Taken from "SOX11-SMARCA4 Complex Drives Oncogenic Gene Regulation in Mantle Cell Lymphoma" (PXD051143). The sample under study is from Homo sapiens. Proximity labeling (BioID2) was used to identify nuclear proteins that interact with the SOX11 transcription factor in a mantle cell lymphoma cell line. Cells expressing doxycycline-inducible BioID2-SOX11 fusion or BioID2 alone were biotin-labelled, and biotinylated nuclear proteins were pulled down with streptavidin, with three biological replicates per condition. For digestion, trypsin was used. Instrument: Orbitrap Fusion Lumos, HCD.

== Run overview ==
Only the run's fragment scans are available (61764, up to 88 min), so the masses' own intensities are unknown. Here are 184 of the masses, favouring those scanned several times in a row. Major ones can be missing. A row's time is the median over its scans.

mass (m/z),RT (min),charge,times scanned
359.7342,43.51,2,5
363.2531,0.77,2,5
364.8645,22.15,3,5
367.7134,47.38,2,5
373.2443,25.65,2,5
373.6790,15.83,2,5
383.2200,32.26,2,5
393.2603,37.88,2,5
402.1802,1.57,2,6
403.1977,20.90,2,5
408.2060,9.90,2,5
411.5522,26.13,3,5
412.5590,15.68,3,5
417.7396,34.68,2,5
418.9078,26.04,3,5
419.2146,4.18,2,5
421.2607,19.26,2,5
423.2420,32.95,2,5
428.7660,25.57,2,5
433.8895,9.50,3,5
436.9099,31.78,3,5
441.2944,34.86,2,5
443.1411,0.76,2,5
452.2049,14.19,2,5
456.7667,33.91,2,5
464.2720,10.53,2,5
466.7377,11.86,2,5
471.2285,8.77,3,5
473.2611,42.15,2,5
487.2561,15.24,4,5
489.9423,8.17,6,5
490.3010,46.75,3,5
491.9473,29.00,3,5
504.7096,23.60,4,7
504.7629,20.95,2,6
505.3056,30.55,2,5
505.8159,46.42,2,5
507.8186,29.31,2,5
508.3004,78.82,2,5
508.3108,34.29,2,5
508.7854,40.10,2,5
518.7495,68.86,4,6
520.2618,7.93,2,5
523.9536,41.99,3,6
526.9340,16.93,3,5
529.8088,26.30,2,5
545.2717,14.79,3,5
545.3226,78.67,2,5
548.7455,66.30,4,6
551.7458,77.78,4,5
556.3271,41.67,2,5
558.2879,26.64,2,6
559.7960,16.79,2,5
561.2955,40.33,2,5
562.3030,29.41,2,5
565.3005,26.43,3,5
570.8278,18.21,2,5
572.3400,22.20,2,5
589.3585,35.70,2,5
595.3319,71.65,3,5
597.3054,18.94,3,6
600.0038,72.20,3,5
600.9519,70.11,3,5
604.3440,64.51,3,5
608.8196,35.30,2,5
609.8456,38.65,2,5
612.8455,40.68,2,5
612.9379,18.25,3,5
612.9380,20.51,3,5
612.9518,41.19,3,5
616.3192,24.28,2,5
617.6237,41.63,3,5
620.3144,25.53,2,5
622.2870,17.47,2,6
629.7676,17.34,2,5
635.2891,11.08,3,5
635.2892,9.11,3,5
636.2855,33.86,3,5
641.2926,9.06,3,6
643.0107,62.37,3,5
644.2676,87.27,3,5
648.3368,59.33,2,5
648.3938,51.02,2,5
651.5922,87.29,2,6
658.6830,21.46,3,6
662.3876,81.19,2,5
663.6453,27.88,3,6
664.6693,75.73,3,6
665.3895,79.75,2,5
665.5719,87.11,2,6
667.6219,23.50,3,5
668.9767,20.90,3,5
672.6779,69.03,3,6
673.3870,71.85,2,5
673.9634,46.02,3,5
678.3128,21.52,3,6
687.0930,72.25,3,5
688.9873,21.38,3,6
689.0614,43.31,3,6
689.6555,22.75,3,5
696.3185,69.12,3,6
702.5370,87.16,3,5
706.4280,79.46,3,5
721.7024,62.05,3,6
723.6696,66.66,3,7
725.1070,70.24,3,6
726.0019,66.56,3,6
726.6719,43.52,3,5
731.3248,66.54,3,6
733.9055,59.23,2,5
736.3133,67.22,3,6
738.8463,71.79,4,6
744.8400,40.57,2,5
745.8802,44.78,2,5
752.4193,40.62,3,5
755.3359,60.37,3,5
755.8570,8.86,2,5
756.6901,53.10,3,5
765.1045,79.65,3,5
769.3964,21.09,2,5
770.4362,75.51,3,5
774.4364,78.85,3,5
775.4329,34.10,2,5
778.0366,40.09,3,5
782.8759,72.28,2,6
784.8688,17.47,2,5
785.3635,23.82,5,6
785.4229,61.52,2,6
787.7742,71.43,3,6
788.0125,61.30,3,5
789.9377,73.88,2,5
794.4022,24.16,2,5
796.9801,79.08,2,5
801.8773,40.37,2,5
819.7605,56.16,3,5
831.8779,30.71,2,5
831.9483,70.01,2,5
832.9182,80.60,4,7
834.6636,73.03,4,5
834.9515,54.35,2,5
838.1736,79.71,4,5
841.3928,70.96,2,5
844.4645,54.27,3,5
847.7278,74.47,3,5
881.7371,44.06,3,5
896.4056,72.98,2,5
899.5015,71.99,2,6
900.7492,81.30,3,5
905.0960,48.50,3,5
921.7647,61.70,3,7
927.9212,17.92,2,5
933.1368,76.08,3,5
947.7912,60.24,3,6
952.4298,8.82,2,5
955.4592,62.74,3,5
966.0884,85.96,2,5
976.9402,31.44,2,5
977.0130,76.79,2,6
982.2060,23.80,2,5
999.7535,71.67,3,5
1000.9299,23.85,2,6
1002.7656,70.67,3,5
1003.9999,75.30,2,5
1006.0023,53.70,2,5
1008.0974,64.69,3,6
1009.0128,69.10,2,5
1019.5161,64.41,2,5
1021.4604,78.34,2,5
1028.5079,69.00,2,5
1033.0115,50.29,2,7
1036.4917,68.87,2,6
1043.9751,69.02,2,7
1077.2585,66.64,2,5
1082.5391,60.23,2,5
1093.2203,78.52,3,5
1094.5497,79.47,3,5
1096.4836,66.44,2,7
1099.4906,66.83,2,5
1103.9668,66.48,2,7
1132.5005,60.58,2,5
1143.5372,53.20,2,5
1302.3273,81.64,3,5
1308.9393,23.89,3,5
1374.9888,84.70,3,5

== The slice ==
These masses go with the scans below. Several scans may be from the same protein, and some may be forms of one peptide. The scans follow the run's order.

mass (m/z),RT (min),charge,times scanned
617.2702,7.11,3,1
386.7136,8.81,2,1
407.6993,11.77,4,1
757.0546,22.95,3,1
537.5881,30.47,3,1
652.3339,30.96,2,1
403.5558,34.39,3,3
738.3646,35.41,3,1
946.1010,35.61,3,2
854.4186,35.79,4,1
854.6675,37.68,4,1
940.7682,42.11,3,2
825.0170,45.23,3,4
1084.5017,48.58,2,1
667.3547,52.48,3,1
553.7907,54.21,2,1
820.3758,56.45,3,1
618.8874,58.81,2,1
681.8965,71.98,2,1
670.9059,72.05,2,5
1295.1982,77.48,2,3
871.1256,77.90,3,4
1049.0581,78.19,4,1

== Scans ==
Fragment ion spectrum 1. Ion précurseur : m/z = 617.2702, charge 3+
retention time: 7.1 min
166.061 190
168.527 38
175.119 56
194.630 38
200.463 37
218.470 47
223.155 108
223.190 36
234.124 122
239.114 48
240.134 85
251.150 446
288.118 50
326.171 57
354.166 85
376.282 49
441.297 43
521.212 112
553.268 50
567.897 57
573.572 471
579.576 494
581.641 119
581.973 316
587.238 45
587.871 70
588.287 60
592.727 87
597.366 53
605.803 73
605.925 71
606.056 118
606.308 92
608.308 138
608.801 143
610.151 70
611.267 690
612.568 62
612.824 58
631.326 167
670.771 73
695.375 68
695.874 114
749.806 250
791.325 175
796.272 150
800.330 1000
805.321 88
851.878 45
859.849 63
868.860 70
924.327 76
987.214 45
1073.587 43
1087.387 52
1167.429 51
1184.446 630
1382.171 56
Leading candidate: IHTGEKPYQC[+57.0215]DEC[+57.0215]GR - 0.99
Matched peaks:
166.061 190 "?"
168.527 38 "?"
175.119 56 "y1"
194.630 38 "?"
200.463 37 "?"
218.470 47 "?"
223.155 108 "a2"
223.190 36 "?"
234.124 122 "?"
239.114 48 "int. HT"
240.134 85 "?"
251.150 446 "b2"
288.118 50 "int. TGE"
326.171 57 "?"
354.166 85 "?"
376.282 49 "?"
441.297 43 "?"
521.212 112 "y4"
553.268 50 "?"
567.897 57 "?"
573.572 471 "?"
579.576 494 "y14^3"
581.641 119 "?"
581.973 316 "?"
587.238 45 "?"
587.871 70 "?"
588.287 60 "?"
592.727 87 "y9^2"
597.366 53 "?"
605.803 73 "?"
605.925 71 "?"
606.056 118 "?"
606.308 92 "?"
608.308 138 "?"
608.801 143 "?"
610.151 70 "?"
611.267 690 "p-H2O^3"
612.568 62 "?"
612.824 58 "?"
631.326 167 "?"
670.771 73 "?"
695.375 68 "?"
695.874 114 "?"
749.806 250 "y12^2"
791.325 175 "y13-H2O^2"
796.272 150 "y6"
800.330 1000 "y13^2"
805.321 88 "?"
851.878 45 "?"
859.849 63 "y14-H2O^2"
868.860 70 "y14^2"
924.327 76 "y7"
987.214 45 "?"
1073.587 43 "?"
1087.387 52 "y8"
1167.429 51 "y9-NH3"
1184.446 630 "y9"
1382.171 56 "?"

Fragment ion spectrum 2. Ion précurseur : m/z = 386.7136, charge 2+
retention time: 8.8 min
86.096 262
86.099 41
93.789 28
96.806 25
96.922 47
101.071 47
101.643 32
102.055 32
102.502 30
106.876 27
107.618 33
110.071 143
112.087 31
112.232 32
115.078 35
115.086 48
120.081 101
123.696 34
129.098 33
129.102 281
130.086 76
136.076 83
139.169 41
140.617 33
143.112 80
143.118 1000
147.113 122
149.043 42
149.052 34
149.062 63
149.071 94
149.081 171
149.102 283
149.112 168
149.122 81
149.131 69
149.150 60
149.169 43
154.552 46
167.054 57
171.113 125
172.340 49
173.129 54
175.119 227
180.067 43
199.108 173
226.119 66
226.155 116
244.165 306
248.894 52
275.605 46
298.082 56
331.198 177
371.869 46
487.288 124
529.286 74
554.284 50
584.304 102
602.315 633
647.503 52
Leading candidate: no peptide assigned

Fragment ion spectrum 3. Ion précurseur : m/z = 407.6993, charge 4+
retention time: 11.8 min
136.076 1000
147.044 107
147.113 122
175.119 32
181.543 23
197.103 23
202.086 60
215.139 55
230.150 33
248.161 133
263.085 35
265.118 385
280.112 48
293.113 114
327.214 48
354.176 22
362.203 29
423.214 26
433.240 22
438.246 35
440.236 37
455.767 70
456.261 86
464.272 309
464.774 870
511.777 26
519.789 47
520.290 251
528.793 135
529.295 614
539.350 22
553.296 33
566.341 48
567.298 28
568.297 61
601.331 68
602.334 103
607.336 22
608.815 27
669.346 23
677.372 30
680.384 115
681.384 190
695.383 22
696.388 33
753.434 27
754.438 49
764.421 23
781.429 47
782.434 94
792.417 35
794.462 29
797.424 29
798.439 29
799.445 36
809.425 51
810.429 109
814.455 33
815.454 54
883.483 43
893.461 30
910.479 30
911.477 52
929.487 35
Leading candidate: C[+57.0215]FSQSSHLIQHQR - 0.90
Matched peaks:
136.076 1000 "?"
147.044 107 "?"
147.113 122 "?"
175.119 32 "y1"
181.543 23 "?"
197.103 23 "?"
202.086 60 "?"
215.139 55 "?"
230.150 33 "?"
248.161 133 "?"
263.085 35 "?"
265.118 385 "?"
280.112 48 "a2"
293.113 114 "?"
327.214 48 "?"
354.176 22 "?"
362.203 29 "?"
423.214 26 "y3-NH3"
433.240 22 "?"
438.246 35 "?"
440.236 37 "y3"
455.767 70 "?"
456.261 86 "?"
464.272 309 "?"
464.774 870 "?"
511.777 26 "?"
519.789 47 "?"
520.290 251 "?"
528.793 135 "?"
529.295 614 "?"
539.350 22 "?"
553.296 33 "y9^2"
566.341 48 "?"
567.298 28 "?"
568.297 61 "y4"
601.331 68 "?"
602.334 103 "?"
607.336 22 "?"
608.815 27 "y10-NH3^2"
669.346 23 "?"
677.372 30 "?"
680.384 115 "?"
681.384 190 "y5"
695.383 22 "?"
696.388 33 "?"
753.434 27 "?"
754.438 49 "?"
764.421 23 "?"
781.429 47 "?"
782.434 94 "?"
792.417 35 "?"
794.462 29 "y6"
797.424 29 "?"
798.439 29 "?"
799.445 36 "?"
809.425 51 "?"
810.429 109 "?"
814.455 33 "?"
815.454 54 "?"
883.483 43 "?"
893.461 30 "?"
910.479 30 "?"
911.477 52 "?"
929.487 35 "?"

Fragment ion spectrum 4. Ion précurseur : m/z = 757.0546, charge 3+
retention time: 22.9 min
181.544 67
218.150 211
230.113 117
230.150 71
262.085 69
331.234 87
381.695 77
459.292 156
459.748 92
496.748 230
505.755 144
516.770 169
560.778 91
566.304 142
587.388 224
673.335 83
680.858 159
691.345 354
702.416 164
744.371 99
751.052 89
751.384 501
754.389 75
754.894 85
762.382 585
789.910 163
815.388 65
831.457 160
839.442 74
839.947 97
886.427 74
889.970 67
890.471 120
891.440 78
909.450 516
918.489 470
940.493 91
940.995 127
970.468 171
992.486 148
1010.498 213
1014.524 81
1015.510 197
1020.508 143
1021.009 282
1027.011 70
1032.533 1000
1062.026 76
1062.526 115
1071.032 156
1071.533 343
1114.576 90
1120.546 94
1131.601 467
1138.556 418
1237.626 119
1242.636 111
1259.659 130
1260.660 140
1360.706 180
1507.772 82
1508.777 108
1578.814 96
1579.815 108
Leading candidate: KTC[+57.0215]TTVAFTQVNSEDKGALAK - 0.99
Matched peaks:
181.544 67 "?"
218.150 211 "y2"
230.113 117 "int. TQ"
230.150 71 "b2"
262.085 69 "int. TC[+57.0215]"
331.234 87 "y3"
381.695 77 "b7^2"
459.292 156 "y5"
459.748 92 "y9^2"
496.748 230 "b9-H2O^2"
505.755 144 "b9^2"
516.770 169 "y10^2"
560.778 91 "b10-H2O^2"
566.304 142 "y11^2"
587.388 224 "y6"
673.335 83 "b6-H2O"
680.858 159 "y13^2"
691.345 354 "b6"
702.416 164 "y7"
744.371 99 "b7-H2O"
751.052 89 "p-H2O^3"
751.384 501 "p-NH3^3"
754.389 75 "y14^2"
754.894 85 "y14^2+i"
762.382 585 "b7"
789.910 163 "y15^2"
815.388 65 "?"
831.457 160 "y8"
839.442 74 "y16^2"
839.947 97 "y16^2+i"
886.427 74 "?"
889.970 67 "y17^2"
890.471 120 "y17^2+i"
891.440 78 "b8-H2O"
909.450 516 "b8"
918.489 470 "y9"
940.493 91 "y18^2"
940.995 127 "y18^2+i"
970.468 171 "?"
992.486 148 "b9-H2O"
1010.498 213 "b9"
1014.524 81 "y10-H2O"
1015.510 197 "y10-NH3"
1020.508 143 "y19^2"
1021.009 282 "y19^2+i"
1027.011 70 "?"
1032.533 1000 "y10"
1062.026 76 "b20^2"
1062.526 115 "y20-NH3^2"
1071.032 156 "y20^2"
1071.533 343 "y20^2+i"
1114.576 90 "y11-NH3"
1120.546 94 "b10-H2O"
1131.601 467 "y11"
1138.556 418 "b10"
1237.626 119 "b11"
1242.636 111 "y12-NH3"
1259.659 130 "y12"
1260.660 140 "y12+i"
1360.706 180 "y13"
1507.772 82 "y14"
1508.777 108 "y14+i"
1578.814 96 "y15"
1579.815 108 "y15+i"

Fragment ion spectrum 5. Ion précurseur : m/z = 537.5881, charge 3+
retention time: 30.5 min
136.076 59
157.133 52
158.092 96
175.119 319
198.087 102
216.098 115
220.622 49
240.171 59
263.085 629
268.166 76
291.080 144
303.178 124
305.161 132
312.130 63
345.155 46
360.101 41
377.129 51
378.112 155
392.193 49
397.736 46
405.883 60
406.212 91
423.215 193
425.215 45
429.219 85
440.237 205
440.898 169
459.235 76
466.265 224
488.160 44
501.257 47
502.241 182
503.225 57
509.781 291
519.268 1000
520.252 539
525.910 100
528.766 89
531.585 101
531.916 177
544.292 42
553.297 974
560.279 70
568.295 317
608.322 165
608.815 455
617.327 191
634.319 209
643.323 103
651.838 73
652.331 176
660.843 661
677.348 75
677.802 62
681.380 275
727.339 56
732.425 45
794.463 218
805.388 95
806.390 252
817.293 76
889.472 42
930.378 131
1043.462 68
Relative to scan 3, the neutral mass is about 17.03 Da lighter. The peaks in common include scan 3's y1, y3, y4, y5, y6 and y9^2.
Leading candidate: C[+39.9949]FSQSSHLIQHQR - 0.75; or none of these - 0.25
Matched peaks:
136.076 59 "?"
157.133 52 "?"
158.092 96 "y1-NH3"
175.119 319 "y1"
198.087 102 "int. SQ-H2O"
216.098 115 "int. SQ"
220.622 49 "y3^2"
240.171 59 "?"
263.085 629 "a2"
268.166 76 "?"
291.080 144 "b2"
303.178 124 "y2"
305.161 132 "?"
312.130 63 "int. SSH"
345.155 46 "?"
360.101 41 "b3-H2O"
377.129 51 "?"
378.112 155 "b3"
392.193 49 "?"
397.736 46 "y6^2"
405.883 60 "?"
406.212 91 "?"
423.215 193 "?"
425.215 45 "int. SSHL"
429.219 85 "?"
440.237 205 "y3"
440.898 169 "y11^3"
459.235 76 "?"
466.265 224 "y7^2"
488.160 44 "b4-H2O"
501.257 47 "?"
502.241 182 "?"
503.225 57 "?"
509.781 291 "y8^2"
519.268 1000 "?"
520.252 539 "?"
525.910 100 "?"
528.766 89 "?"
531.585 101 "p-H2O^3"
531.916 177 "p-NH3^3"
544.292 42 "y9-H2O^2"
553.297 974 "y9^2"
560.279 70 "?"
568.295 317 "y4"
608.322 165 "y10-H2O^2"
608.815 455 "y10-NH3^2"
617.327 191 "y10^2"
634.319 209 "?"
643.323 103 "?"
651.838 73 "y11-H2O^2"
652.331 176 "y11-NH3^2"
660.843 661 "y11^2"
677.348 75 "?"
677.802 62 "?"
681.380 275 "y5"
727.339 56 "?"
732.425 45 "?"
794.463 218 "y6"
805.388 95 "?"
806.390 252 "?"
817.293 76 "b7"
889.472 42 "?"
930.378 131 "b8"
1043.462 68 "b9"

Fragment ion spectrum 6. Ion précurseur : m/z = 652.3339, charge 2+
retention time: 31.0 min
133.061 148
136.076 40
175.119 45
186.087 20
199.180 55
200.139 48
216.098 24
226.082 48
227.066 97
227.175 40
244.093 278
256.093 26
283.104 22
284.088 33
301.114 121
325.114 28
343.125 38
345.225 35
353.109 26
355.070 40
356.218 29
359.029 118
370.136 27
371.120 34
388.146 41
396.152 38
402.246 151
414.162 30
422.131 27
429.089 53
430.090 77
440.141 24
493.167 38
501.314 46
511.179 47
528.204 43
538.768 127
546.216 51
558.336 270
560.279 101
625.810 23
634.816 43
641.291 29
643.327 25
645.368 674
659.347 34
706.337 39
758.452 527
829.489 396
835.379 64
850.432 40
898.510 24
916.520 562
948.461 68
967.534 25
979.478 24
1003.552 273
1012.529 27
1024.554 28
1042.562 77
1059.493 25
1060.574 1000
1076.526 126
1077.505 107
Leading candidate: DQGSSALSGVGGIR - 0.99
Matched peaks:
133.061 148 "?"
136.076 40 "?"
175.119 45 "y1"
186.087 20 "int. QG"
199.180 55 "?"
200.139 48 "?"
216.098 24 "a2"
226.082 48 "b2-H2O"
227.066 97 "b2-NH3"
227.175 40 "?"
244.093 278 "b2"
256.093 26 "?"
283.104 22 "b3-H2O"
284.088 33 "b3-NH3"
301.114 121 "b3"
325.114 28 "?"
343.125 38 "?"
345.225 35 "y3"
353.109 26 "?"
355.070 40 "?"
356.218 29 "?"
359.029 118 "?"
370.136 27 "b4-H2O"
371.120 34 "b4-NH3"
388.146 41 "b4"
396.152 38 "?"
402.246 151 "y4"
414.162 30 "?"
422.131 27 "?"
429.089 53 "?"
430.090 77 "?"
440.141 24 "?"
493.167 38 "?"
501.314 46 "y5"
511.179 47 "?"
528.204 43 "b6-H2O"
538.768 127 "?"
546.216 51 "b6"
558.336 270 "y6"
560.279 101 "?"
625.810 23 "?"
634.816 43 "?"
641.291 29 "b7-H2O"
643.327 25 "p-H2O^2"
645.368 674 "y7"
659.347 34 "?"
706.337 39 "?"
758.452 527 "y8"
829.489 396 "y9"
835.379 64 "?"
850.432 40 "?"
898.510 24 "y10-H2O"
916.520 562 "y10"
948.461 68 "?"
967.534 25 "?"
979.478 24 "?"
1003.552 273 "y11"
1012.529 27 "?"
1024.554 28 "?"
1042.562 77 "y12-H2O"
1059.493 25 "?"
1060.574 1000 "y12"
1076.526 126 "?"
1077.505 107 "?"

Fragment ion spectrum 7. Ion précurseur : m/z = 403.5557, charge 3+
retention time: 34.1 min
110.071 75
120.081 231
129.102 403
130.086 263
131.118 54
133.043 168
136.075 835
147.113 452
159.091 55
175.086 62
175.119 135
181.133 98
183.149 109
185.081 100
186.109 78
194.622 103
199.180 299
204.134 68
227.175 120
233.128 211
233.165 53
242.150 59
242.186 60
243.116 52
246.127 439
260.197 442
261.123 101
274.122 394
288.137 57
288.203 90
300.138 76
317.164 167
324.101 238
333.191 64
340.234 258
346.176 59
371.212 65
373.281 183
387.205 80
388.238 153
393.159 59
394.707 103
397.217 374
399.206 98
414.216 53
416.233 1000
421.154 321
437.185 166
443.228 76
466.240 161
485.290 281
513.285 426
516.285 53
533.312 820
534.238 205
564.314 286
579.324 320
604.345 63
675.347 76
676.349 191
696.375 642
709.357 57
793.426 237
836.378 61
Leading candidate: KMGVPYC[+57.0215]IIK - 0.99
Matched peaks:
110.071 75 "?"
120.081 231 "?"
129.102 403 "y1-H2O"
130.086 263 "y1-NH3"
131.118 54 "?"
133.043 168 "immonium C(cam)"
136.075 835 "immonium Y"
147.113 452 "y1"
159.091 55 "?"
175.086 62 "?"
175.119 135 "?"
181.133 98 "?"
183.149 109 "?"
185.081 100 "?"
186.109 78 "?"
194.622 103 "?"
199.180 299 "int. II-CO"
204.134 68 "?"
227.175 120 "int. II"
233.128 211 "int. PY-CO"
233.165 53 "?"
242.150 59 "?"
242.186 60 "y2-H2O"
243.116 52 "b2-NH3"
246.127 439 "int. C[+57.0215]I-CO"
260.197 442 "y2"
261.123 101 "int. PY"
274.122 394 "int. C[+57.0215]I"
288.137 57 "int. MGV"
288.203 90 "?"
300.138 76 "b3-NH3"
317.164 167 "b3"
324.101 238 "int. YC[+57.0215]"
333.191 64 "?"
340.234 258 "?"
346.176 59 "?"
371.212 65 "?"
373.281 183 "y3"
387.205 80 "int. C[+57.0215]II"
388.238 153 "a4"
393.159 59 "?"
394.707 103 "?"
397.217 374 "y6^2"
399.206 98 "b4-NH3"
414.216 53 "?"
416.233 1000 "b4"
421.154 321 "int. PYC[+57.0215]"
437.185 166 "int. YC[+57.0215]I"
443.228 76 "?"
466.240 161 "?"
485.290 281 "a5"
513.285 426 "b5"
516.285 53 "y4-NH3"
533.312 820 "y4"
534.238 205 "int. PYC[+57.0215]I"
564.314 286 "?"
579.324 320 "?"
604.345 63 "?"
675.347 76 "?"
676.349 191 "b6"
696.375 642 "y5"
709.357 57 "?"
793.426 237 "y6"
836.378 61 "b7"

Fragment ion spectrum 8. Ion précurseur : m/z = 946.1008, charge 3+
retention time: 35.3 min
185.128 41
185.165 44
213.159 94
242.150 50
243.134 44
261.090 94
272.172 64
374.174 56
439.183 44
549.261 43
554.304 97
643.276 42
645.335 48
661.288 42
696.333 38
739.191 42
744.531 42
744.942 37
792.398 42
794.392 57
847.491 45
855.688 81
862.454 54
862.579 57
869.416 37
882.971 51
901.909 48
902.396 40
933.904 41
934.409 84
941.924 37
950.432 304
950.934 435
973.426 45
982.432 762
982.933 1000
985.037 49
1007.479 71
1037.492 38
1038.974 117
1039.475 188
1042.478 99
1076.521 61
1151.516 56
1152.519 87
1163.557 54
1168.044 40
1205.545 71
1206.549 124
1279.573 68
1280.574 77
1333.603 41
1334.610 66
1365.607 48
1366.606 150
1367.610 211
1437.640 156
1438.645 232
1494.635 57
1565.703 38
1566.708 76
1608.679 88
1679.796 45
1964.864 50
Leading candidate: EMLESAVLPPEDM[+15.9949]SQSGPSGSHPQGPR - 0.90
Matched peaks:
185.128 41 "?"
185.165 44 "?"
213.159 94 "?"
242.150 50 "?"
243.134 44 "?"
261.090 94 "b2"
272.172 64 "y2"
374.174 56 "b3"
439.183 44 "int. PPED"
549.261 43 "?"
554.304 97 "y5"
643.276 42 "b6-H2O"
645.335 48 "?"
661.288 42 "b6"
696.333 38 "?"
739.191 42 "?"
744.531 42 "?"
744.942 37 "?"
792.398 42 "?"
794.392 57 "?"
847.491 45 "?"
855.688 81 "?"
862.454 54 "?"
862.579 57 "?"
869.416 37 "?"
882.971 51 "?"
901.909 48 "y18-CH4SO^2"
902.396 40 "?"
933.904 41 "y18^2"
934.409 84 "y18^2+i"
941.924 37 "?"
950.432 304 "y19-CH4SO^2"
950.934 435 "y19-CH4SO^2+i"
973.426 45 "y19-H2O^2"
982.432 762 "y19^2"
982.933 1000 "y19^2+i"
985.037 49 "?"
1007.479 71 "?"
1037.492 38 "?"
1038.974 117 "y20^2"
1039.475 188 "y20^2+i"
1042.478 99 "?"
1076.521 61 "y11"
1151.516 56 "?"
1152.519 87 "?"
1163.557 54 "y12"
1168.044 40 "?"
1205.545 71 "?"
1206.549 124 "?"
1279.573 68 "?"
1280.574 77 "?"
1333.603 41 "?"
1334.610 66 "?"
1365.607 48 "?"
1366.606 150 "?"
1367.610 211 "?"
1437.640 156 "?"
1438.645 232 "?"
1494.635 57 "?"
1565.703 38 "?"
1566.708 76 "?"
1608.679 88 "?"
1679.796 45 "?"
1964.864 50 "?"
Looks chimeric with: ALVNC[+57.0215]QYSSATFSTGER, 2+, precursor 945.94. Ions: b2 185.128, y5 549.261, y6 696.333, y10 1042.478, y11 1205.545, y12 1333.603

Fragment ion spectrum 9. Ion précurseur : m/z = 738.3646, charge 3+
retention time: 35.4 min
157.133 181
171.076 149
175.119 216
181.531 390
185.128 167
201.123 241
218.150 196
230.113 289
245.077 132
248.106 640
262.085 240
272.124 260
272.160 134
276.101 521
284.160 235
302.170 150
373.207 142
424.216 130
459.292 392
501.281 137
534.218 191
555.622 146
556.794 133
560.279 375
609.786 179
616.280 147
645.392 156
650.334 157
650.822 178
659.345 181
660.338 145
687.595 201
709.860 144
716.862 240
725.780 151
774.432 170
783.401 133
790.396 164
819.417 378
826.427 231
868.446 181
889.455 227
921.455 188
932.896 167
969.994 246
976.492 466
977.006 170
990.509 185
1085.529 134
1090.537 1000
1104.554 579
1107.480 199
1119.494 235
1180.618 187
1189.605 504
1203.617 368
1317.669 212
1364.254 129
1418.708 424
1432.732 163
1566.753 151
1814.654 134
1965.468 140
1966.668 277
Leading candidate: unassigned

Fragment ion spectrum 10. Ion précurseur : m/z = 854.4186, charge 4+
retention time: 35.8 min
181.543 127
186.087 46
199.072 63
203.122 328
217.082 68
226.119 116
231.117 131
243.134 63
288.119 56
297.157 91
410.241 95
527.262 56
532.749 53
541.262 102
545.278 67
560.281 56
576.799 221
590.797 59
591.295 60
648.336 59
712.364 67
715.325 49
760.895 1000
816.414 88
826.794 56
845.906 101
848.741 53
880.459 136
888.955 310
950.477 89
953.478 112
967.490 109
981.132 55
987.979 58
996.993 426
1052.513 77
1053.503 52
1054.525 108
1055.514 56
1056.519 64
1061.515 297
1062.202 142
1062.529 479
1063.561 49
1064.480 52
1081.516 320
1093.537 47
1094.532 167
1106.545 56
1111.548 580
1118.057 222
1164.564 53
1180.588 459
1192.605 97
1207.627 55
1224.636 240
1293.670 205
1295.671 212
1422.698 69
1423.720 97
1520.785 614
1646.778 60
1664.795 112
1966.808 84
Leading candidate: VMSNLVEHNGVLESEAGQPQALGSSGTC[+57.0215]SSLKK - 0.99
Matched peaks:
181.543 127 "?"
186.087 46 "int. GQ"
199.072 63 "int. ES-H2O"
203.122 328 "a2"
217.082 68 "int. ES"
226.119 116 "int. QP"
231.117 131 "b2"
243.134 63 "int. LE"
288.119 56 "int. SEA"
297.157 91 "int. PQA"
410.241 95 "int. PQAL"
527.262 56 "b5-H2O"
532.749 53 "b10-NH3^2"
541.262 102 "b10^2"
545.278 67 "b5"
560.281 56 "?"
576.799 221 "?"
590.797 59 "b11^2"
591.295 60 "b11^2+i"
648.336 59 "y13^2"
712.364 67 "y14^2"
715.325 49 "?"
760.895 1000 "y15^2"
816.414 88 "y16-NH3^2"
826.794 56 "?"
845.906 101 "?"
848.741 53 "?"
880.459 136 "y8"
888.955 310 "y18^2"
950.477 89 "y9-NH3"
953.478 112 "y19^2"
967.490 109 "y9"
981.132 55 "?"
987.979 58 "b19-NH3^2"
996.993 426 "y20^2"
1052.513 77 "y21-H2O^2"
1053.503 52 "?"
1054.525 108 "y10"
1055.514 56 "?"
1056.519 64 "?"
1061.515 297 "y21^2"
1062.202 142 "y31^3"
1062.529 479 "y31^3+i"
1063.561 49 "?"
1064.480 52 "b10-NH3"
1081.516 320 "b10"
1093.537 47 "y11-H2O"
1094.532 167 "y11-NH3"
1106.545 56 "?"
1111.548 580 "y11"
1118.057 222 "y22^2"
1164.564 53 "?"
1180.588 459 "b11"
1192.605 97 "?"
1207.627 55 "?"
1224.636 240 "y12"
1293.670 205 "b12"
1295.671 212 "y13"
1422.698 69 "b13"
1423.720 97 "y14"
1520.785 614 "y15"
1646.778 60 "?"
1664.795 112 "?"
1966.808 84 "?"

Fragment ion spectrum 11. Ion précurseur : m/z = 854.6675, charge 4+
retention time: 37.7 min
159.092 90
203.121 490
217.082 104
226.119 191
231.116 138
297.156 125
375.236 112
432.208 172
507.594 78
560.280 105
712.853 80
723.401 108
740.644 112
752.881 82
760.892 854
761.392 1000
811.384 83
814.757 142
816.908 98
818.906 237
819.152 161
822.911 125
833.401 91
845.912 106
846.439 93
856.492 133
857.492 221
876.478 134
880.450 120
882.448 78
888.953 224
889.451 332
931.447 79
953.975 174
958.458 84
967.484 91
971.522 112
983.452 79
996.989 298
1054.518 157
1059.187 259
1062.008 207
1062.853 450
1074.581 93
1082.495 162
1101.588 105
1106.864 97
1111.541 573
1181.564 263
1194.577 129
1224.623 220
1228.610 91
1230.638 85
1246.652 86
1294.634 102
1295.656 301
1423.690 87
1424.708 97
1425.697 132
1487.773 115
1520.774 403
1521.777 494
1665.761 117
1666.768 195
Against scan 10, this peptide measures about 1.00 Da heavier. Recurring here: scan 10's y9, y10, y11, y12, y13, y15, y15^2 and y18^2. Shifted by that mass: scan 10's b10 to 1082.495, b11 to 1181.564, b13 to 1423.690.
Leading candidate: VMSNLVEHN[+0.9840]GVLESEAGQPQALGSSGTC[+57.0215]SSLKK - 0.75; or VMSN[+0.9840]LVEHNGVLESEAGQPQALGSSGTC[+57.0215]SSLKK - 0.15
The site of the modification is ambiguous.
Matched peaks for the first candidate:
159.092 90 "?"
203.121 490 "a2"
217.082 104 "?"
226.119 191 "?"
231.116 138 "b2"
297.156 125 "int. PQA"
375.236 112 "?"
432.208 172 "?"
507.594 78 "y15^3"
560.280 105 "?"
712.853 80 "?"
723.401 108 "?"
740.644 112 "?"
752.881 82 "?"
760.892 854 "y15^2"
761.392 1000 "y15^2+i"
811.384 83 "b15-H2O^2"
814.757 142 "?"
816.908 98 "?"
818.906 237 "?"
819.152 161 "?"
822.911 125 "?"
833.401 91 "?"
845.912 106 "?"
846.439 93 "?"
856.492 133 "?"
857.492 221 "?"
876.478 134 "?"
880.450 120 "y8"
882.448 78 "?"
888.953 224 "y18^2"
889.451 332 "y18^2+i"
931.447 79 "?"
953.975 174 "?"
958.458 84 "?"
967.484 91 "y9"
971.522 112 "?"
983.452 79 "?"
996.989 298 "?"
1054.518 157 "y10"
1059.187 259 "?"
1062.008 207 "?"
1062.853 450 "?"
1074.581 93 "?"
1082.495 162 "b10"
1101.588 105 "?"
1106.864 97 "?"
1111.541 573 "y11"
1181.564 263 "b11"
1194.577 129 "?"
1224.623 220 "y12"
1228.610 91 "?"
1230.638 85 "?"
1246.652 86 "?"
1294.634 102 "b12"
1295.656 301 "y13"
1423.690 87 "b13"
1424.708 97 "?"
1425.697 132 "?"
1487.773 115 "?"
1520.774 403 "y15"
1521.777 494 "y15+i"
1665.761 117 "?"
1666.768 195 "?"

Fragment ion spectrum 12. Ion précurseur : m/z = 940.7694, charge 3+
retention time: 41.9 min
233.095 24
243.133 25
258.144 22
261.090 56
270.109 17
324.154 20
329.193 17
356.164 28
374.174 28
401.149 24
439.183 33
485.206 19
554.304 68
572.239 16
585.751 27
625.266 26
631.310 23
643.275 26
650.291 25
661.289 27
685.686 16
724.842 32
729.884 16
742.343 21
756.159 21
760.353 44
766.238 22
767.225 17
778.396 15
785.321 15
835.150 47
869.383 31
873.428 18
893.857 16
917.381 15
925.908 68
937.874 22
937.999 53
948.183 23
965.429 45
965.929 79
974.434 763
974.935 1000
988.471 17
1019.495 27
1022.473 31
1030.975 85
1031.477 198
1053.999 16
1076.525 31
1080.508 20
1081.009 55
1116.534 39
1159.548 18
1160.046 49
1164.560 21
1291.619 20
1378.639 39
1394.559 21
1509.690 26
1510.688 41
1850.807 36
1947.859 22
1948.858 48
Against scan 8, the neutral mass is about 15.99 Da lighter. Shared peaks include scan 8's b2, b3, b6, y5 and y11. Moved by the same mass, divided by the ion's charge: that scan's y18^2 to 925.908, y19^2 to 974.434, y20^2 to 1030.975.
Leading candidate: EMLESAVLPPEDMSQSGPSGSHPQGPR - 0.99
Matched peaks:
233.095 24 "a2"
243.133 25 "int. LE"
258.144 22 "int. SAV"
261.090 56 "b2"
270.109 17 "?"
324.154 20 "int. PPE"
329.193 17 "y3"
356.164 28 "b3-H2O"
374.174 28 "b3"
401.149 24 "?"
439.183 33 "int. PPED"
485.206 19 "b4-H2O"
554.304 68 "y5"
572.239 16 "b5-H2O"
585.751 27 "?"
625.266 26 "?"
631.310 23 "?"
643.275 26 "b6-H2O"
650.291 25 "?"
661.289 27 "b6"
685.686 16 "?"
724.842 32 "?"
729.884 16 "?"
742.343 21 "b7-H2O"
756.159 21 "?"
760.353 44 "b7"
766.238 22 "?"
767.225 17 "?"
778.396 15 "y7"
785.321 15 "?"
835.150 47 "?"
869.383 31 "?"
873.428 18 "?"
893.857 16 "?"
917.381 15 "?"
925.908 68 "y18^2"
937.874 22 "?"
937.999 53 "?"
948.183 23 "?"
965.429 45 "y19-H2O^2"
965.929 79 "y19-NH3^2"
974.434 763 "y19^2"
974.935 1000 "y19^2+i"
988.471 17 "?"
1019.495 27 "y10"
1022.473 31 "?"
1030.975 85 "y20^2"
1031.477 198 "y20^2+i"
1053.999 16 "?"
1076.525 31 "y11"
1080.508 20 "y21^2"
1081.009 55 "?"
1116.534 39 "?"
1159.548 18 "y23^2"
1160.046 49 "y23^2+i"
1164.560 21 "?"
1291.619 20 "y13"
1378.639 39 "y14"
1394.559 21 "?"
1509.690 26 "y15"
1510.688 41 "y15+i"
1850.807 36 "y18"
1947.859 22 "y19"
1948.858 48 "y19+i"

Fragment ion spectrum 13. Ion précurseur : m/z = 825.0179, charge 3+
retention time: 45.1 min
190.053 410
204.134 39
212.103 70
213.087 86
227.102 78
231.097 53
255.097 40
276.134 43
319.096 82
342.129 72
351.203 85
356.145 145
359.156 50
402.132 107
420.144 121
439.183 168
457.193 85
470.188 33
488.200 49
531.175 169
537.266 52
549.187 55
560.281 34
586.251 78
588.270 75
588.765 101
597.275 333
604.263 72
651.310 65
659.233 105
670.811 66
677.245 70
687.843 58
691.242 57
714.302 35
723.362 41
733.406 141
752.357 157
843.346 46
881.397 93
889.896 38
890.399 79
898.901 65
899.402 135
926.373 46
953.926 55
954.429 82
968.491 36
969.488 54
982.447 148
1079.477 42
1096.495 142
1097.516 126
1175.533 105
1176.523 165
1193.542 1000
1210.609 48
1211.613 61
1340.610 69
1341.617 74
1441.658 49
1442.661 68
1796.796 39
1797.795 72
Leading candidate: [+42.0106]-M[+15.9949]ETEQPEETFPNTETNGEFGK - 0.99
Matched peaks:
190.053 410 "b1"
204.134 39 "y2"
212.103 70 "int. PN"
213.087 86 "int. ET-H2O"
227.102 78 "int. PE"
231.097 53 "int. ET"
255.097 40 "b2-CH4SO"
276.134 43 "?"
319.096 82 "b2"
342.129 72 "?"
351.203 85 "y3"
356.145 145 "b3-CH4SO"
359.156 50 "int. TEQ"
402.132 107 "b3-H2O"
420.144 121 "b3"
439.183 168 "?"
457.193 85 "int. PEET"
470.188 33 "?"
488.200 49 "int. ETEQ"
531.175 169 "b4-H2O"
537.266 52 "y5"
549.187 55 "b4"
560.281 34 "?"
586.251 78 "?"
588.270 75 "y11-H2O^2"
588.765 101 "y11-NH3^2"
597.275 333 "y11^2"
604.263 72 "int. PEETF"
651.310 65 "y6"
659.233 105 "b5-H2O"
670.811 66 "y12^2"
677.245 70 "b5"
687.843 58 "?"
691.242 57 "?"
714.302 35 "?"
723.362 41 "?"
733.406 141 "?"
752.357 157 "y7"
843.346 46 "?"
881.397 93 "y8"
889.896 38 "y16-H2O^2"
890.399 79 "y16-H2O^2+i"
898.901 65 "y16^2"
899.402 135 "y16^2+i"
926.373 46 "?"
953.926 55 "y17-H2O^2"
954.429 82 "y17-H2O^2+i"
968.491 36 "?"
969.488 54 "?"
982.447 148 "y9"
1079.477 42 "?"
1096.495 142 "y10"
1097.516 126 "?"
1175.533 105 "y11-H2O"
1176.523 165 "y11-NH3"
1193.542 1000 "y11"
1210.609 48 "?"
1211.613 61 "?"
1340.610 69 "y12"
1341.617 74 "y12+i"
1441.658 49 "y13"
1442.661 68 "y13+i"
1796.796 39 "y16"
1797.795 72 "y16+i"

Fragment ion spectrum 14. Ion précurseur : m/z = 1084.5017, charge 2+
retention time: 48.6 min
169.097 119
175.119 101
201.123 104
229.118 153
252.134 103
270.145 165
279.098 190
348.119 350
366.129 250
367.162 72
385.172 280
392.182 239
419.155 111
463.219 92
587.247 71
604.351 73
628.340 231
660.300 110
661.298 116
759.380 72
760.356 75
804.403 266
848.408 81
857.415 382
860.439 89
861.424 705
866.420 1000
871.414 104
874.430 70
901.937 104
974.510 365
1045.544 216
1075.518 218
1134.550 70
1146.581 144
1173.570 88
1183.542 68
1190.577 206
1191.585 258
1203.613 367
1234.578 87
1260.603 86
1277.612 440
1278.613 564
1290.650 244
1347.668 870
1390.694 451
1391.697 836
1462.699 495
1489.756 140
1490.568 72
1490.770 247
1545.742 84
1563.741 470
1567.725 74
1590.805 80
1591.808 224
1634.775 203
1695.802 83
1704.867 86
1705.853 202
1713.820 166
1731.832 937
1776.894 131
Leading candidate: unidentified

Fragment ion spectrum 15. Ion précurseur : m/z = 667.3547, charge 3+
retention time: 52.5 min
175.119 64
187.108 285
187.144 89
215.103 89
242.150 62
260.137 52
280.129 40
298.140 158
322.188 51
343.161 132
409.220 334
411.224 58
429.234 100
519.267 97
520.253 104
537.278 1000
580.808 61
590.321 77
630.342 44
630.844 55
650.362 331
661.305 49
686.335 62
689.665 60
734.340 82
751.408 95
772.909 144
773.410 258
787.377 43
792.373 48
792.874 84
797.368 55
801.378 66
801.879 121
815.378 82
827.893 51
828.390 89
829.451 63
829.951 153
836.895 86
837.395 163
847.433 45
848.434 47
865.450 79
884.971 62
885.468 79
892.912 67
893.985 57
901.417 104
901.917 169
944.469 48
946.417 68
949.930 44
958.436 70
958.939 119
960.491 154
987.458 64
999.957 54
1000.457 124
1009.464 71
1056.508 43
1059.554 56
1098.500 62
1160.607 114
Leading candidate: DVQIGDIVTVGEC[+57.0215]R[+14.0157]PLSK - 0.25; or DVQIGDIVTVGE[+14.0157]C[+57.0215]RPLSK - 0.10; or none of these - 0.65
The site of the modification is ambiguous.
Matched peaks for the first candidate:
175.119 64 "?"
187.108 285 "a2"
187.144 89 "?"
215.103 89 "b2"
242.150 62 "?"
260.137 52 "?"
280.129 40 "?"
298.140 158 "?"
322.188 51 "?"
343.161 132 "b3"
409.220 334 "?"
411.224 58 "?"
429.234 100 "?"
519.267 97 "?"
520.253 104 "?"
537.278 1000 "?"
580.808 61 "y10^2"
590.321 77 "?"
630.342 44 "y11^2"
630.844 55 "y11^2+i"
650.362 331 "?"
661.305 49 "?"
686.335 62 "?"
689.665 60 "?"
734.340 82 "?"
751.408 95 "?"
772.909 144 "y14^2"
773.410 258 "y14^2+i"
787.377 43 "?"
792.373 48 "?"
792.874 84 "?"
797.368 55 "?"
801.378 66 "?"
801.879 121 "?"
815.378 82 "?"
827.893 51 "?"
828.390 89 "?"
829.451 63 "y15^2"
829.951 153 "?"
836.895 86 "?"
837.395 163 "?"
847.433 45 "?"
848.434 47 "?"
865.450 79 "?"
884.971 62 "y16-NH3^2"
885.468 79 "y7-H2O"
892.912 67 "?"
893.985 57 "?"
901.417 104 "?"
901.917 169 "?"
944.469 48 "?"
946.417 68 "?"
949.930 44 "?"
958.436 70 "?"
958.939 119 "?"
960.491 154 "y8"
987.458 64 "?"
999.957 54 "?"
1000.457 124 "?"
1009.464 71 "?"
1056.508 43 "?"
1059.554 56 "y9"
1098.500 62 "?"
1160.607 114 "y10"

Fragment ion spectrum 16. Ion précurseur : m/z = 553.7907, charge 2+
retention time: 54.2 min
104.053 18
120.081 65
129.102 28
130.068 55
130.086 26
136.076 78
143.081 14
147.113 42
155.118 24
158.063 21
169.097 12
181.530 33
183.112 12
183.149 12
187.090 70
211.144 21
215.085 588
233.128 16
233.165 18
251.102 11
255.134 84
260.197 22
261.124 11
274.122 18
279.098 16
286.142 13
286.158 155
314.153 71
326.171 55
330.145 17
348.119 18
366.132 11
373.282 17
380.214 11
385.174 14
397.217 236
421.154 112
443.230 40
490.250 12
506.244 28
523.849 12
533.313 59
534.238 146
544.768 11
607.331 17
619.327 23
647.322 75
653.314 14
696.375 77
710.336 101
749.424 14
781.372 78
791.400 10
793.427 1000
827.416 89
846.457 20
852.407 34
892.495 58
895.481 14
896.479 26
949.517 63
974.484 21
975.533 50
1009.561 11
Against scan 7, the neutral mass is about 102.08 Da lighter. The peaks in common include scan 7's y1, y2, y3, y4, y5, y6 and y6^2. Shifted by that mass: scan 7's b3 to 215.085 (b2 here), b4 to 314.153 (b3 here).
Leading candidate: [+26.0157]-MGVPYC[+57.0215]IIK - 0.85; or none of these - 0.15
Matched peaks:
104.053 18 "immonium M"
120.081 65 "?"
129.102 28 "y1-H2O"
130.068 55 "a1"
130.086 26 "y1-NH3"
136.076 78 "immonium Y"
143.081 14 "?"
147.113 42 "y1"
155.118 24 "?"
158.063 21 "b1"
169.097 12 "?"
181.530 33 "?"
183.112 12 "?"
183.149 12 "?"
187.090 70 "a2"
211.144 21 "?"
215.085 588 "b2"
233.128 16 "int. PY-CO"
233.165 18 "?"
251.102 11 "?"
255.134 84 "?"
260.197 22 "y2"
261.124 11 "int. PY"
274.122 18 "int. C[+57.0215]I"
279.098 16 "?"
286.142 13 "?"
286.158 155 "a3"
314.153 71 "b3"
326.171 55 "?"
330.145 17 "?"
348.119 18 "?"
366.132 11 "?"
373.282 17 "y3"
380.214 11 "?"
385.174 14 "?"
397.217 236 "y6^2"
421.154 112 "int. PYC[+57.0215]"
443.230 40 "?"
490.250 12 "?"
506.244 28 "?"
523.849 12 "?"
533.313 59 "y4"
534.238 146 "int. PYC[+57.0215]I"
544.768 11 "?"
607.331 17 "?"
619.327 23 "?"
647.322 75 "int. PYC[+57.0215]II"
653.314 14 "?"
696.375 77 "y5"
710.336 101 "?"
749.424 14 "?"
781.372 78 "?"
791.400 10 "?"
793.427 1000 "y6"
827.416 89 "?"
846.457 20 "?"
852.407 34 "?"
892.495 58 "y7"
895.481 14 "?"
896.479 26 "?"
949.517 63 "y8"
974.484 21 "?"
975.533 50 "?"
1009.561 11 "?"

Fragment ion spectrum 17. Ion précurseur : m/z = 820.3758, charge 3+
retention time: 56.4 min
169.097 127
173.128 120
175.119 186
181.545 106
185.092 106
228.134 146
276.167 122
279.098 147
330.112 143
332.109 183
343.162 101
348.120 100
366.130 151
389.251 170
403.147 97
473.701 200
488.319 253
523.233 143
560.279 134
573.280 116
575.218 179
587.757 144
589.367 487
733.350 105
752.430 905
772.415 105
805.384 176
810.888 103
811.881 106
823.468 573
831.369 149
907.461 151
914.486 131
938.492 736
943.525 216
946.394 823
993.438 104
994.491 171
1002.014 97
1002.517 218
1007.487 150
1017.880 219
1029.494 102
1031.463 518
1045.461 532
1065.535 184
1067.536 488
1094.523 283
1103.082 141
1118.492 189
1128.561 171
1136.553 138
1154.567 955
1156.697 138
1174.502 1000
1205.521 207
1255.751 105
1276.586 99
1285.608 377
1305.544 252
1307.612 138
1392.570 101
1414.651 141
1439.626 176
Leading candidate: IR[+14.0157]C[+57.0215]EEEDVEMSEDAYTVLTR - 0.55; or IRC[+57.0215]E[+14.0157]EEDVEMSEDAYTVLTR - 0.25; or none of these - 0.20
The site of the modification is ambiguous.
Matched peaks for the first candidate:
169.097 127 "?"
173.128 120 "?"
175.119 186 "y1"
181.545 106 "?"
185.092 106 "?"
228.134 146 "?"
276.167 122 "y2"
279.098 147 "?"
330.112 143 "int. EMS-H2O"
332.109 183 "int. SED"
343.162 101 "?"
348.120 100 "int. EMS"
366.130 151 "?"
389.251 170 "y3"
403.147 97 "int. SEDA"
473.701 200 "b7^2"
488.319 253 "y4"
523.233 143 "b8^2"
560.279 134 "?"
573.280 116 "b4"
575.218 179 "?"
587.757 144 "b9^2"
589.367 487 "y5"
733.350 105 "?"
752.430 905 "y6"
772.415 105 "?"
805.384 176 "?"
810.888 103 "?"
811.881 106 "?"
823.468 573 "y7"
831.369 149 "b6"
907.461 151 "?"
914.486 131 "?"
938.492 736 "y8"
943.525 216 "?"
946.394 823 "b7"
993.438 104 "?"
994.491 171 "?"
1002.014 97 "?"
1002.517 218 "?"
1007.487 150 "?"
1017.880 219 "?"
1029.494 102 "?"
1031.463 518 "?"
1045.461 532 "b8"
1065.535 184 "?"
1067.536 488 "y9"
1094.523 283 "?"
1103.082 141 "?"
1118.492 189 "?"
1128.561 171 "?"
1136.553 138 "y10-H2O"
1154.567 955 "y10"
1156.697 138 "?"
1174.502 1000 "b9"
1205.521 207 "?"
1255.751 105 "?"
1276.586 99 "?"
1285.608 377 "y11"
1305.544 252 "b10"
1307.612 138 "?"
1392.570 101 "b11"
1414.651 141 "y12"
1439.626 176 "?"

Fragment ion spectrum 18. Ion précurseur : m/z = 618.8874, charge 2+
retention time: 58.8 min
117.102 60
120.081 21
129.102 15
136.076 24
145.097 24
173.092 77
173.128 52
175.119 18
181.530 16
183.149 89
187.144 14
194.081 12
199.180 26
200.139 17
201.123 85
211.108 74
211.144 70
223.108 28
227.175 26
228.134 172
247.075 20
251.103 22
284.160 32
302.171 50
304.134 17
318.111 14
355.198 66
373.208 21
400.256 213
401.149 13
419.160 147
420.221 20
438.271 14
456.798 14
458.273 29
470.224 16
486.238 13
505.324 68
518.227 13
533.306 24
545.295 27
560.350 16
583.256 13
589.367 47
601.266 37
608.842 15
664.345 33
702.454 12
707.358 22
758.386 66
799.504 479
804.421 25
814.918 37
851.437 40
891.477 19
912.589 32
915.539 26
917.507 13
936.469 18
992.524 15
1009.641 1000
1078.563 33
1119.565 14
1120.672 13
Leading candidate: VQPLPISTIIR - 0.99
Matched peaks:
117.102 60 "?"
120.081 21 "?"
129.102 15 "?"
136.076 24 "?"
145.097 24 "?"
173.092 77 "?"
173.128 52 "int. IS-CO"
175.119 18 "y1"
181.530 16 "?"
183.149 89 "int. PL-CO"
187.144 14 "?"
194.081 12 "?"
199.180 26 "int. II-CO"
200.139 17 "a2"
201.123 85 "int. IS"
211.108 74 "b2-NH3"
211.144 70 "int. PL"
223.108 28 "?"
227.175 26 "int. II"
228.134 172 "b2"
247.075 20 "?"
251.103 22 "?"
284.160 32 "int. IST-H2O"
302.171 50 "int. IST"
304.134 17 "?"
318.111 14 "?"
355.198 66 "?"
373.208 21 "?"
400.256 213 "y7^2"
401.149 13 "?"
419.160 147 "?"
420.221 20 "?"
438.271 14 "b4"
456.798 14 "y8^2"
458.273 29 "?"
470.224 16 "?"
486.238 13 "?"
505.324 68 "y9^2"
518.227 13 "?"
533.306 24 "?"
545.295 27 "?"
560.350 16 "y10-H2O^2"
583.256 13 "?"
589.367 47 "y5"
601.266 37 "?"
608.842 15 "?"
664.345 33 "?"
702.454 12 "y6"
707.358 22 "?"
758.386 66 "?"
799.504 479 "y7"
804.421 25 "?"
814.918 37 "?"
851.437 40 "?"
891.477 19 "?"
912.589 32 "y8"
915.539 26 "?"
917.507 13 "?"
936.469 18 "?"
992.524 15 "?"
1009.641 1000 "y9"
1078.563 33 "?"
1119.565 14 "?"
1120.672 13 "y10-NH3"

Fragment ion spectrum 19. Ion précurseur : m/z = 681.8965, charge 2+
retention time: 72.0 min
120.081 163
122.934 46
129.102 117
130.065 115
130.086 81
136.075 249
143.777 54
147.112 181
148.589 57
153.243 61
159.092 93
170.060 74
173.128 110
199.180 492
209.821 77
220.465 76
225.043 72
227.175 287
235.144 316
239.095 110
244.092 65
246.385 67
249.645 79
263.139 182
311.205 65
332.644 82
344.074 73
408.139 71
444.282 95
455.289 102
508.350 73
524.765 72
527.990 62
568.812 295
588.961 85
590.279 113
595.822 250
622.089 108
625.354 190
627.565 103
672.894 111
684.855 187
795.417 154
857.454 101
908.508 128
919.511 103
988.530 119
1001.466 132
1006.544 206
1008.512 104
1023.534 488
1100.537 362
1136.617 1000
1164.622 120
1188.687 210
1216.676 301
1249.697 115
Leading candidate: IILDLISESPIK with a sodium ion in place of a proton (+21.982 Da) (unlocalised) - 0.90
Matched peaks:
120.081 163 "?"
122.934 46 "?"
129.102 117 "y1-H2O"
130.065 115 "?"
130.086 81 "y1-NH3"
136.075 249 "?"
143.777 54 "?"
147.112 181 "y1"
148.589 57 "?"
153.243 61 "?"
159.092 93 "?"
170.060 74 "?"
173.128 110 "?"
199.180 492 "a2"
209.821 77 "?"
220.465 76 "?"
225.043 72 "?"
227.175 287 "b2"
235.144 316 "?"
239.095 110 "?"
244.092 65 "?"
246.385 67 "?"
249.645 79 "?"
263.139 182 "?"
311.205 65 "?"
332.644 82 "?"
344.074 73 "?"
408.139 71 "?"
444.282 95 "y4"
455.289 102 "b4"
508.350 73 "?"
524.765 72 "?"
527.990 62 "?"
568.812 295 "y10^2"
588.961 85 "?"
590.279 113 "?"
595.822 250 "?"
622.089 108 "?"
625.354 190 "y11^2"
627.565 103 "?"
672.894 111 "p-H2O^2"
684.855 187 "?"
795.417 154 "y7"
857.454 101 "?"
908.508 128 "y8"
919.511 103 "b8"
988.530 119 "b9-H2O"
1001.466 132 "?"
1006.544 206 "b9"
1008.512 104 "?"
1023.534 488 "y9"
1100.537 362 "?"
1136.617 1000 "y10"
1164.622 120 "?"
1188.687 210 "a11"
1216.676 301 "b11"
1249.697 115 "y11"

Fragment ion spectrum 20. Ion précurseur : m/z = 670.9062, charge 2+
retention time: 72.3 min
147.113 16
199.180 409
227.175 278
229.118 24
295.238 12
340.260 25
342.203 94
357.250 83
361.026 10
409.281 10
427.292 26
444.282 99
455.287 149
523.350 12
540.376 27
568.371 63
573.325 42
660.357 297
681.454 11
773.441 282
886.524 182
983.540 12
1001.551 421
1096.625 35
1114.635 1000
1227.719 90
Relative to scan 19, this peptide measures about 21.98 Da lighter. Recurring here: scan 19's b2, b4, y1 and y4. Shifted by that mass: scan 19's y7 to 773.441, y8 to 886.524, y9 to 1001.551, y10 to 1114.635, y11 to 1227.719.
Leading candidate: IILDLISESPIK - 0.99
Matched peaks:
147.113 16 "y1"
199.180 409 "a2"
227.175 278 "b2"
229.118 24 "int. LD"
295.238 12 "?"
340.260 25 "b3"
342.203 94 "int. ILD"
357.250 83 "y3"
361.026 10 "?"
409.281 10 "?"
427.292 26 "a4"
444.282 99 "y4"
455.287 149 "b4"
523.350 12 "?"
540.376 27 "a5"
568.371 63 "b5"
573.325 42 "y5"
660.357 297 "y6"
681.454 11 "b6"
773.441 282 "y7"
886.524 182 "y8"
983.540 12 "y9-H2O"
1001.551 421 "y9"
1096.625 35 "y10-H2O"
1114.635 1000 "y10"
1227.719 90 "y11"

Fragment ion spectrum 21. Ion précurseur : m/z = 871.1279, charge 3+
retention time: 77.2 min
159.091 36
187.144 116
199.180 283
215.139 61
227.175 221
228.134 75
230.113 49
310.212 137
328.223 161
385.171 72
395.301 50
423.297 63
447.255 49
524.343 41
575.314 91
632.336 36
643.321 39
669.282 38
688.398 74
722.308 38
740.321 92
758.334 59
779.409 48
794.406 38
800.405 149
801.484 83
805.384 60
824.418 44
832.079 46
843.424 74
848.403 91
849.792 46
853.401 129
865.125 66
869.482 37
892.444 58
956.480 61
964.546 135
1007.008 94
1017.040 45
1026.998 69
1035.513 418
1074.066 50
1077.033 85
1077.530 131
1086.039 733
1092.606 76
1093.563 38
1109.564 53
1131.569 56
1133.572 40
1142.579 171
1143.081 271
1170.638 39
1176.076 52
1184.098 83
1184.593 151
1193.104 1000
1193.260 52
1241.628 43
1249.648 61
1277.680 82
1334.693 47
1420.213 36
Leading candidate: IITITGTQDQIQNAQYLLQNSVK and a sodium ion in place of a proton (+21.982 Da), position not fixed by the fragments - 0.90
Matched peaks:
159.091 36 "?"
187.144 116 "int. IT-CO"
199.180 283 "a2"
215.139 61 "int. IT"
227.175 221 "b2"
228.134 75 "?"
230.113 49 "int. TQ"
310.212 137 "b3-H2O"
328.223 161 "b3"
385.171 72 "?"
395.301 50 "?"
423.297 63 "b4-H2O"
447.255 49 "y4"
524.343 41 "b5-H2O"
575.314 91 "y5"
632.336 36 "?"
643.321 39 "?"
669.282 38 "?"
688.398 74 "y6"
722.308 38 "?"
740.321 92 "?"
758.334 59 "?"
779.409 48 "?"
794.406 38 "?"
800.405 149 "?"
801.484 83 "y7"
805.384 60 "?"
824.418 44 "?"
832.079 46 "?"
843.424 74 "?"
848.403 91 "?"
849.792 46 "?"
853.401 129 "?"
865.125 66 "p-H2O^3"
869.482 37 "?"
892.444 58 "y15^2"
956.480 61 "y16^2"
964.546 135 "y8"
1007.008 94 "y17^2"
1017.040 45 "?"
1026.998 69 "y18-NH3^2"
1035.513 418 "y18^2"
1074.066 50 "?"
1077.033 85 "y19-H2O^2"
1077.530 131 "y19-NH3^2"
1086.039 733 "y19^2"
1092.606 76 "y9"
1093.563 38 "?"
1109.564 53 "?"
1131.569 56 "?"
1133.572 40 "y20-H2O^2"
1142.579 171 "y20^2"
1143.081 271 "y20^2+i"
1170.638 39 "?"
1176.076 52 "?"
1184.098 83 "y21-H2O^2"
1184.593 151 "y21-NH3^2"
1193.104 1000 "y21^2"
1193.260 52 "?"
1241.628 43 "?"
1249.648 61 "y22^2"
1277.680 82 "y11"
1334.693 47 "b12"
1420.213 36 "?"

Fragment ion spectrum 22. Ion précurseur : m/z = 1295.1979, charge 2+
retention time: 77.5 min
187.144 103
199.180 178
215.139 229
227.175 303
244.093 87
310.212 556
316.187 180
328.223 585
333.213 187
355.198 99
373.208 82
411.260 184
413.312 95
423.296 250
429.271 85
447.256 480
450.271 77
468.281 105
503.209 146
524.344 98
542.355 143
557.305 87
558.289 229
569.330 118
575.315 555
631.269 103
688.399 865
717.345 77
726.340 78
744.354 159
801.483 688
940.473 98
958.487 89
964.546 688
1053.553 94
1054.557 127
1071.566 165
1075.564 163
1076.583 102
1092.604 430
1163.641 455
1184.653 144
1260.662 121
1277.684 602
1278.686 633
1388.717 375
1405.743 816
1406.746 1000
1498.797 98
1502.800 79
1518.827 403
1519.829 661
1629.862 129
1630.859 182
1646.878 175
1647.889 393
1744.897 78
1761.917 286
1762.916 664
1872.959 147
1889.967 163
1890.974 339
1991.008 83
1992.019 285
Against scan 21, this peptide measures about 21.98 Da lighter. Recurring here: that scan's b3, y4, y5, y6, y7, y8, y9 and y11.
Leading candidate: IITITGTQDQIQNAQYLLQNSVK - 0.99
Matched peaks:
187.144 103 "int. IT-CO"
199.180 178 "a2"
215.139 229 "int. IT"
227.175 303 "b2"
244.093 87 "int. QD"
310.212 556 "b3-H2O"
316.187 180 "y3-NH3"
328.223 585 "b3"
333.213 187 "y3"
355.198 99 "?"
373.208 82 "int. TITG"
411.260 184 "?"
413.312 95 "?"
423.296 250 "b4-H2O"
429.271 85 "int. ITIT"
447.256 480 "y4"
450.271 77 "?"
468.281 105 "?"
503.209 146 "?"
524.344 98 "b5-H2O"
542.355 143 "b5"
557.305 87 "y5-H2O"
558.289 229 "y5-NH3"
569.330 118 "?"
575.315 555 "y5"
631.269 103 "?"
688.399 865 "y6"
717.345 77 "?"
726.340 78 "?"
744.354 159 "?"
801.483 688 "y7"
940.473 98 "?"
958.487 89 "?"
964.546 688 "y8"
1053.553 94 "b10-H2O"
1054.557 127 "?"
1071.566 165 "b10"
1075.564 163 "?"
1076.583 102 "?"
1092.604 430 "y9"
1163.641 455 "y10"
1184.653 144 "b11"
1260.662 121 "y11-NH3"
1277.684 602 "y11"
1278.686 633 "y11+i"
1388.717 375 "y12-NH3"
1405.743 816 "y12"
1406.746 1000 "y12+i"
1498.797 98 "?"
1502.800 79 "?"
1518.827 403 "y13"
1519.829 661 "y13+i"
1629.862 129 "y14-NH3"
1630.859 182 "y14-NH3+i"
1646.878 175 "y14"
1647.889 393 "?"
1744.897 78 "y15-NH3"
1761.917 286 "y15"
1762.916 664 "?"
1872.959 147 "y16-NH3"
1889.967 163 "y16"
1890.974 339 "y16+i"
1991.008 83 "y17"
1992.019 285 "?"

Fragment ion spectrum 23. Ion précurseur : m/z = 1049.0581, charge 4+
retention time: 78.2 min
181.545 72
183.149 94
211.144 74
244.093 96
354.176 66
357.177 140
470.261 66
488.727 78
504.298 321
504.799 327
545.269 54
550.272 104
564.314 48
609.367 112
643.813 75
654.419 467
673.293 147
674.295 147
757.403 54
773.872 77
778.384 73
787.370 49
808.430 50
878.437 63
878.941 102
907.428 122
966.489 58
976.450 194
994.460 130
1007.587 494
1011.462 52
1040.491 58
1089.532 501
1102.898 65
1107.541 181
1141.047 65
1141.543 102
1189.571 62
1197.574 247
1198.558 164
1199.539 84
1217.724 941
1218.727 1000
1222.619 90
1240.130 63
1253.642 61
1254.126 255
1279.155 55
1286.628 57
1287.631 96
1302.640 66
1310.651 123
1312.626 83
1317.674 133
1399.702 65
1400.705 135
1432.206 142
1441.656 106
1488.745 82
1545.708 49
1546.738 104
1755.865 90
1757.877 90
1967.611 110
Leading candidate: NAQHVEVESIPLPDM[+15.9949]PHAPSN[+0.9840]ILIQDIPLPGAQPPSILK - 0.45; or none of these - 0.55
Matched peaks:
181.545 72 "?"
183.149 94 "int. IP-CO"
211.144 74 "int. IP"
244.093 96 "int. QD"
354.176 66 "int. PGAQ"
357.177 140 "int. IQD"
470.261 66 "int. LIQD"
488.727 78 "b9-H2O^2"
504.298 321 "y10^2"
504.799 327 "y10^2+i"
545.269 54 "b10-H2O^2"
550.272 104 "b5"
564.314 48 "int. PLPGAQ"
609.367 112 "y12^2"
643.813 75 "?"
654.419 467 "y6"
673.293 147 "?"
674.295 147 "?"
757.403 54 "?"
773.872 77 "?"
778.384 73 "b7"
787.370 49 "?"
808.430 50 "?"
878.437 63 "?"
878.941 102 "?"
907.428 122 "b8"
966.489 58 "?"
976.450 194 "b9-H2O"
994.460 130 "b9"
1007.587 494 "y10"
1011.462 52 "?"
1040.491 58 "?"
1089.532 501 "b10-H2O"
1102.898 65 "?"
1107.541 181 "b10"
1141.047 65 "?"
1141.543 102 "?"
1189.571 62 "?"
1197.574 247 "b22^2"
1198.558 164 "?"
1199.539 84 "?"
1217.724 941 "y12"
1218.727 1000 "y12+i"
1222.619 90 "?"
1240.130 63 "?"
1253.642 61 "?"
1254.126 255 "b23^2"
1279.155 55 "?"
1286.628 57 "?"
1287.631 96 "?"
1302.640 66 "?"
1310.651 123 "b24^2"
1312.626 83 "?"
1317.674 133 "b12"
1399.702 65 "?"
1400.705 135 "?"
1432.206 142 "b26^2"
1441.656 106 "?"
1488.745 82 "b27^2"
1545.708 49 "?"
1546.738 104 "?"
1755.865 90 "?"
1757.877 90 "?"
1967.611 110 "?"

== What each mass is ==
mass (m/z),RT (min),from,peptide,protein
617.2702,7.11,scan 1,IHTGEKPYQC[+57.0215]DEC[+57.0215]GR,ZNF22
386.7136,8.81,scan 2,unknown,-
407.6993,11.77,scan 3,C[+57.0215]FSQSSHLIQHQR,ZNF22
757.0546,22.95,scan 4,KTC[+57.0215]TTVAFTQVNSEDKGALAK,RPL7A
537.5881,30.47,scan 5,C[+39.9949]FSQSSHLIQHQR (uncertain),"ZNF22, if the peptide is right"
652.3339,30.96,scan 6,DQGSSALSGVGGIR,IKZF1
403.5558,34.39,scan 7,KMGVPYC[+57.0215]IIK,RPL7A
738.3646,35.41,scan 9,unknown,-
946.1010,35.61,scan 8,EMLESAVLPPEDM[+15.9949]SQSGPSGSHPQGPR,RRP1B
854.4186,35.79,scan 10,VMSNLVEHNGVLESEAGQPQALGSSGTC[+57.0215]SSLKK,RRP1B
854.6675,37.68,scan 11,VMSNLVEHN[+0.9840]GVLESEAGQPQALGSSGTC[+57.0215]SSLKK (site uncertain),RRP1B
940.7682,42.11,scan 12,EMLESAVLPPEDMSQSGPSGSHPQGPR,RRP1B
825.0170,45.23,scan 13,[+42.0106]-M[+15.9949]ETEQPEETFPNTETNGEFGK,HNRNPK
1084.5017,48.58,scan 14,unknown,-
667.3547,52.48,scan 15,DVQIGDIVTVGEC[+57.0215]R[+14.0157]PLSK (only a guess),"RPS11, if the peptide is right"
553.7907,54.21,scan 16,[+26.0157]-MGVPYC[+57.0215]IIK,RPL7A
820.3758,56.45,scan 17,IR[+14.0157]C[+57.0215]EEEDVEMSEDAYTVLTR (site uncertain),RUVBL2
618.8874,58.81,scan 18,VQPLPISTIIR,MSL2
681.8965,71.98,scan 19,IILDLISESPIK with a sodium ion in place of a proton (+21.982 Da) (unlocalised),HNRNPK
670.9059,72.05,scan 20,IILDLISESPIK,HNRNPK
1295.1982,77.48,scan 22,IITITGTQDQIQNAQYLLQNSVK,HNRNPK
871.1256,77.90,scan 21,"IITITGTQDQIQNAQYLLQNSVK plus a sodium ion in place of a proton (+21.982 Da), site not determined",HNRNPK
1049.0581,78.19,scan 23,NAQHVEVESIPLPDM[+15.9949]PHAPSN[+0.9840]ILIQDIPLPGAQPPSILK (only a guess),"WBP11, if the peptide is right"

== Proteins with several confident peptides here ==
- Scans 1 and 3: 2 peptides of Zinc finger protein 22 (ZNF22, P17026). These scans cover residues 132-159 of its 224 residues. Scan 5 may belong here too.
- Scans 4, 7 and 16: 3 peptides of Large ribosomal subunit protein eL8 (RPL7A, P62424). These scans cover residues 176-185 and 197-217 of its 266 residues.
- Scans 8, 10, 11 and 12: 2 peptides of Ribosomal RNA processing protein 1 homolog B (RRP1B, Q14684). These scans cover residues 485-511 and 601-633 of its 758 residues.
- Scans 13, 19, 20, 21 and 22: 3 peptides of Heterogeneous nuclear ribonucleoprotein K (HNRNPK, P61978). These scans cover residues 1-21, 208-219 and 434-456 of its 463 residues.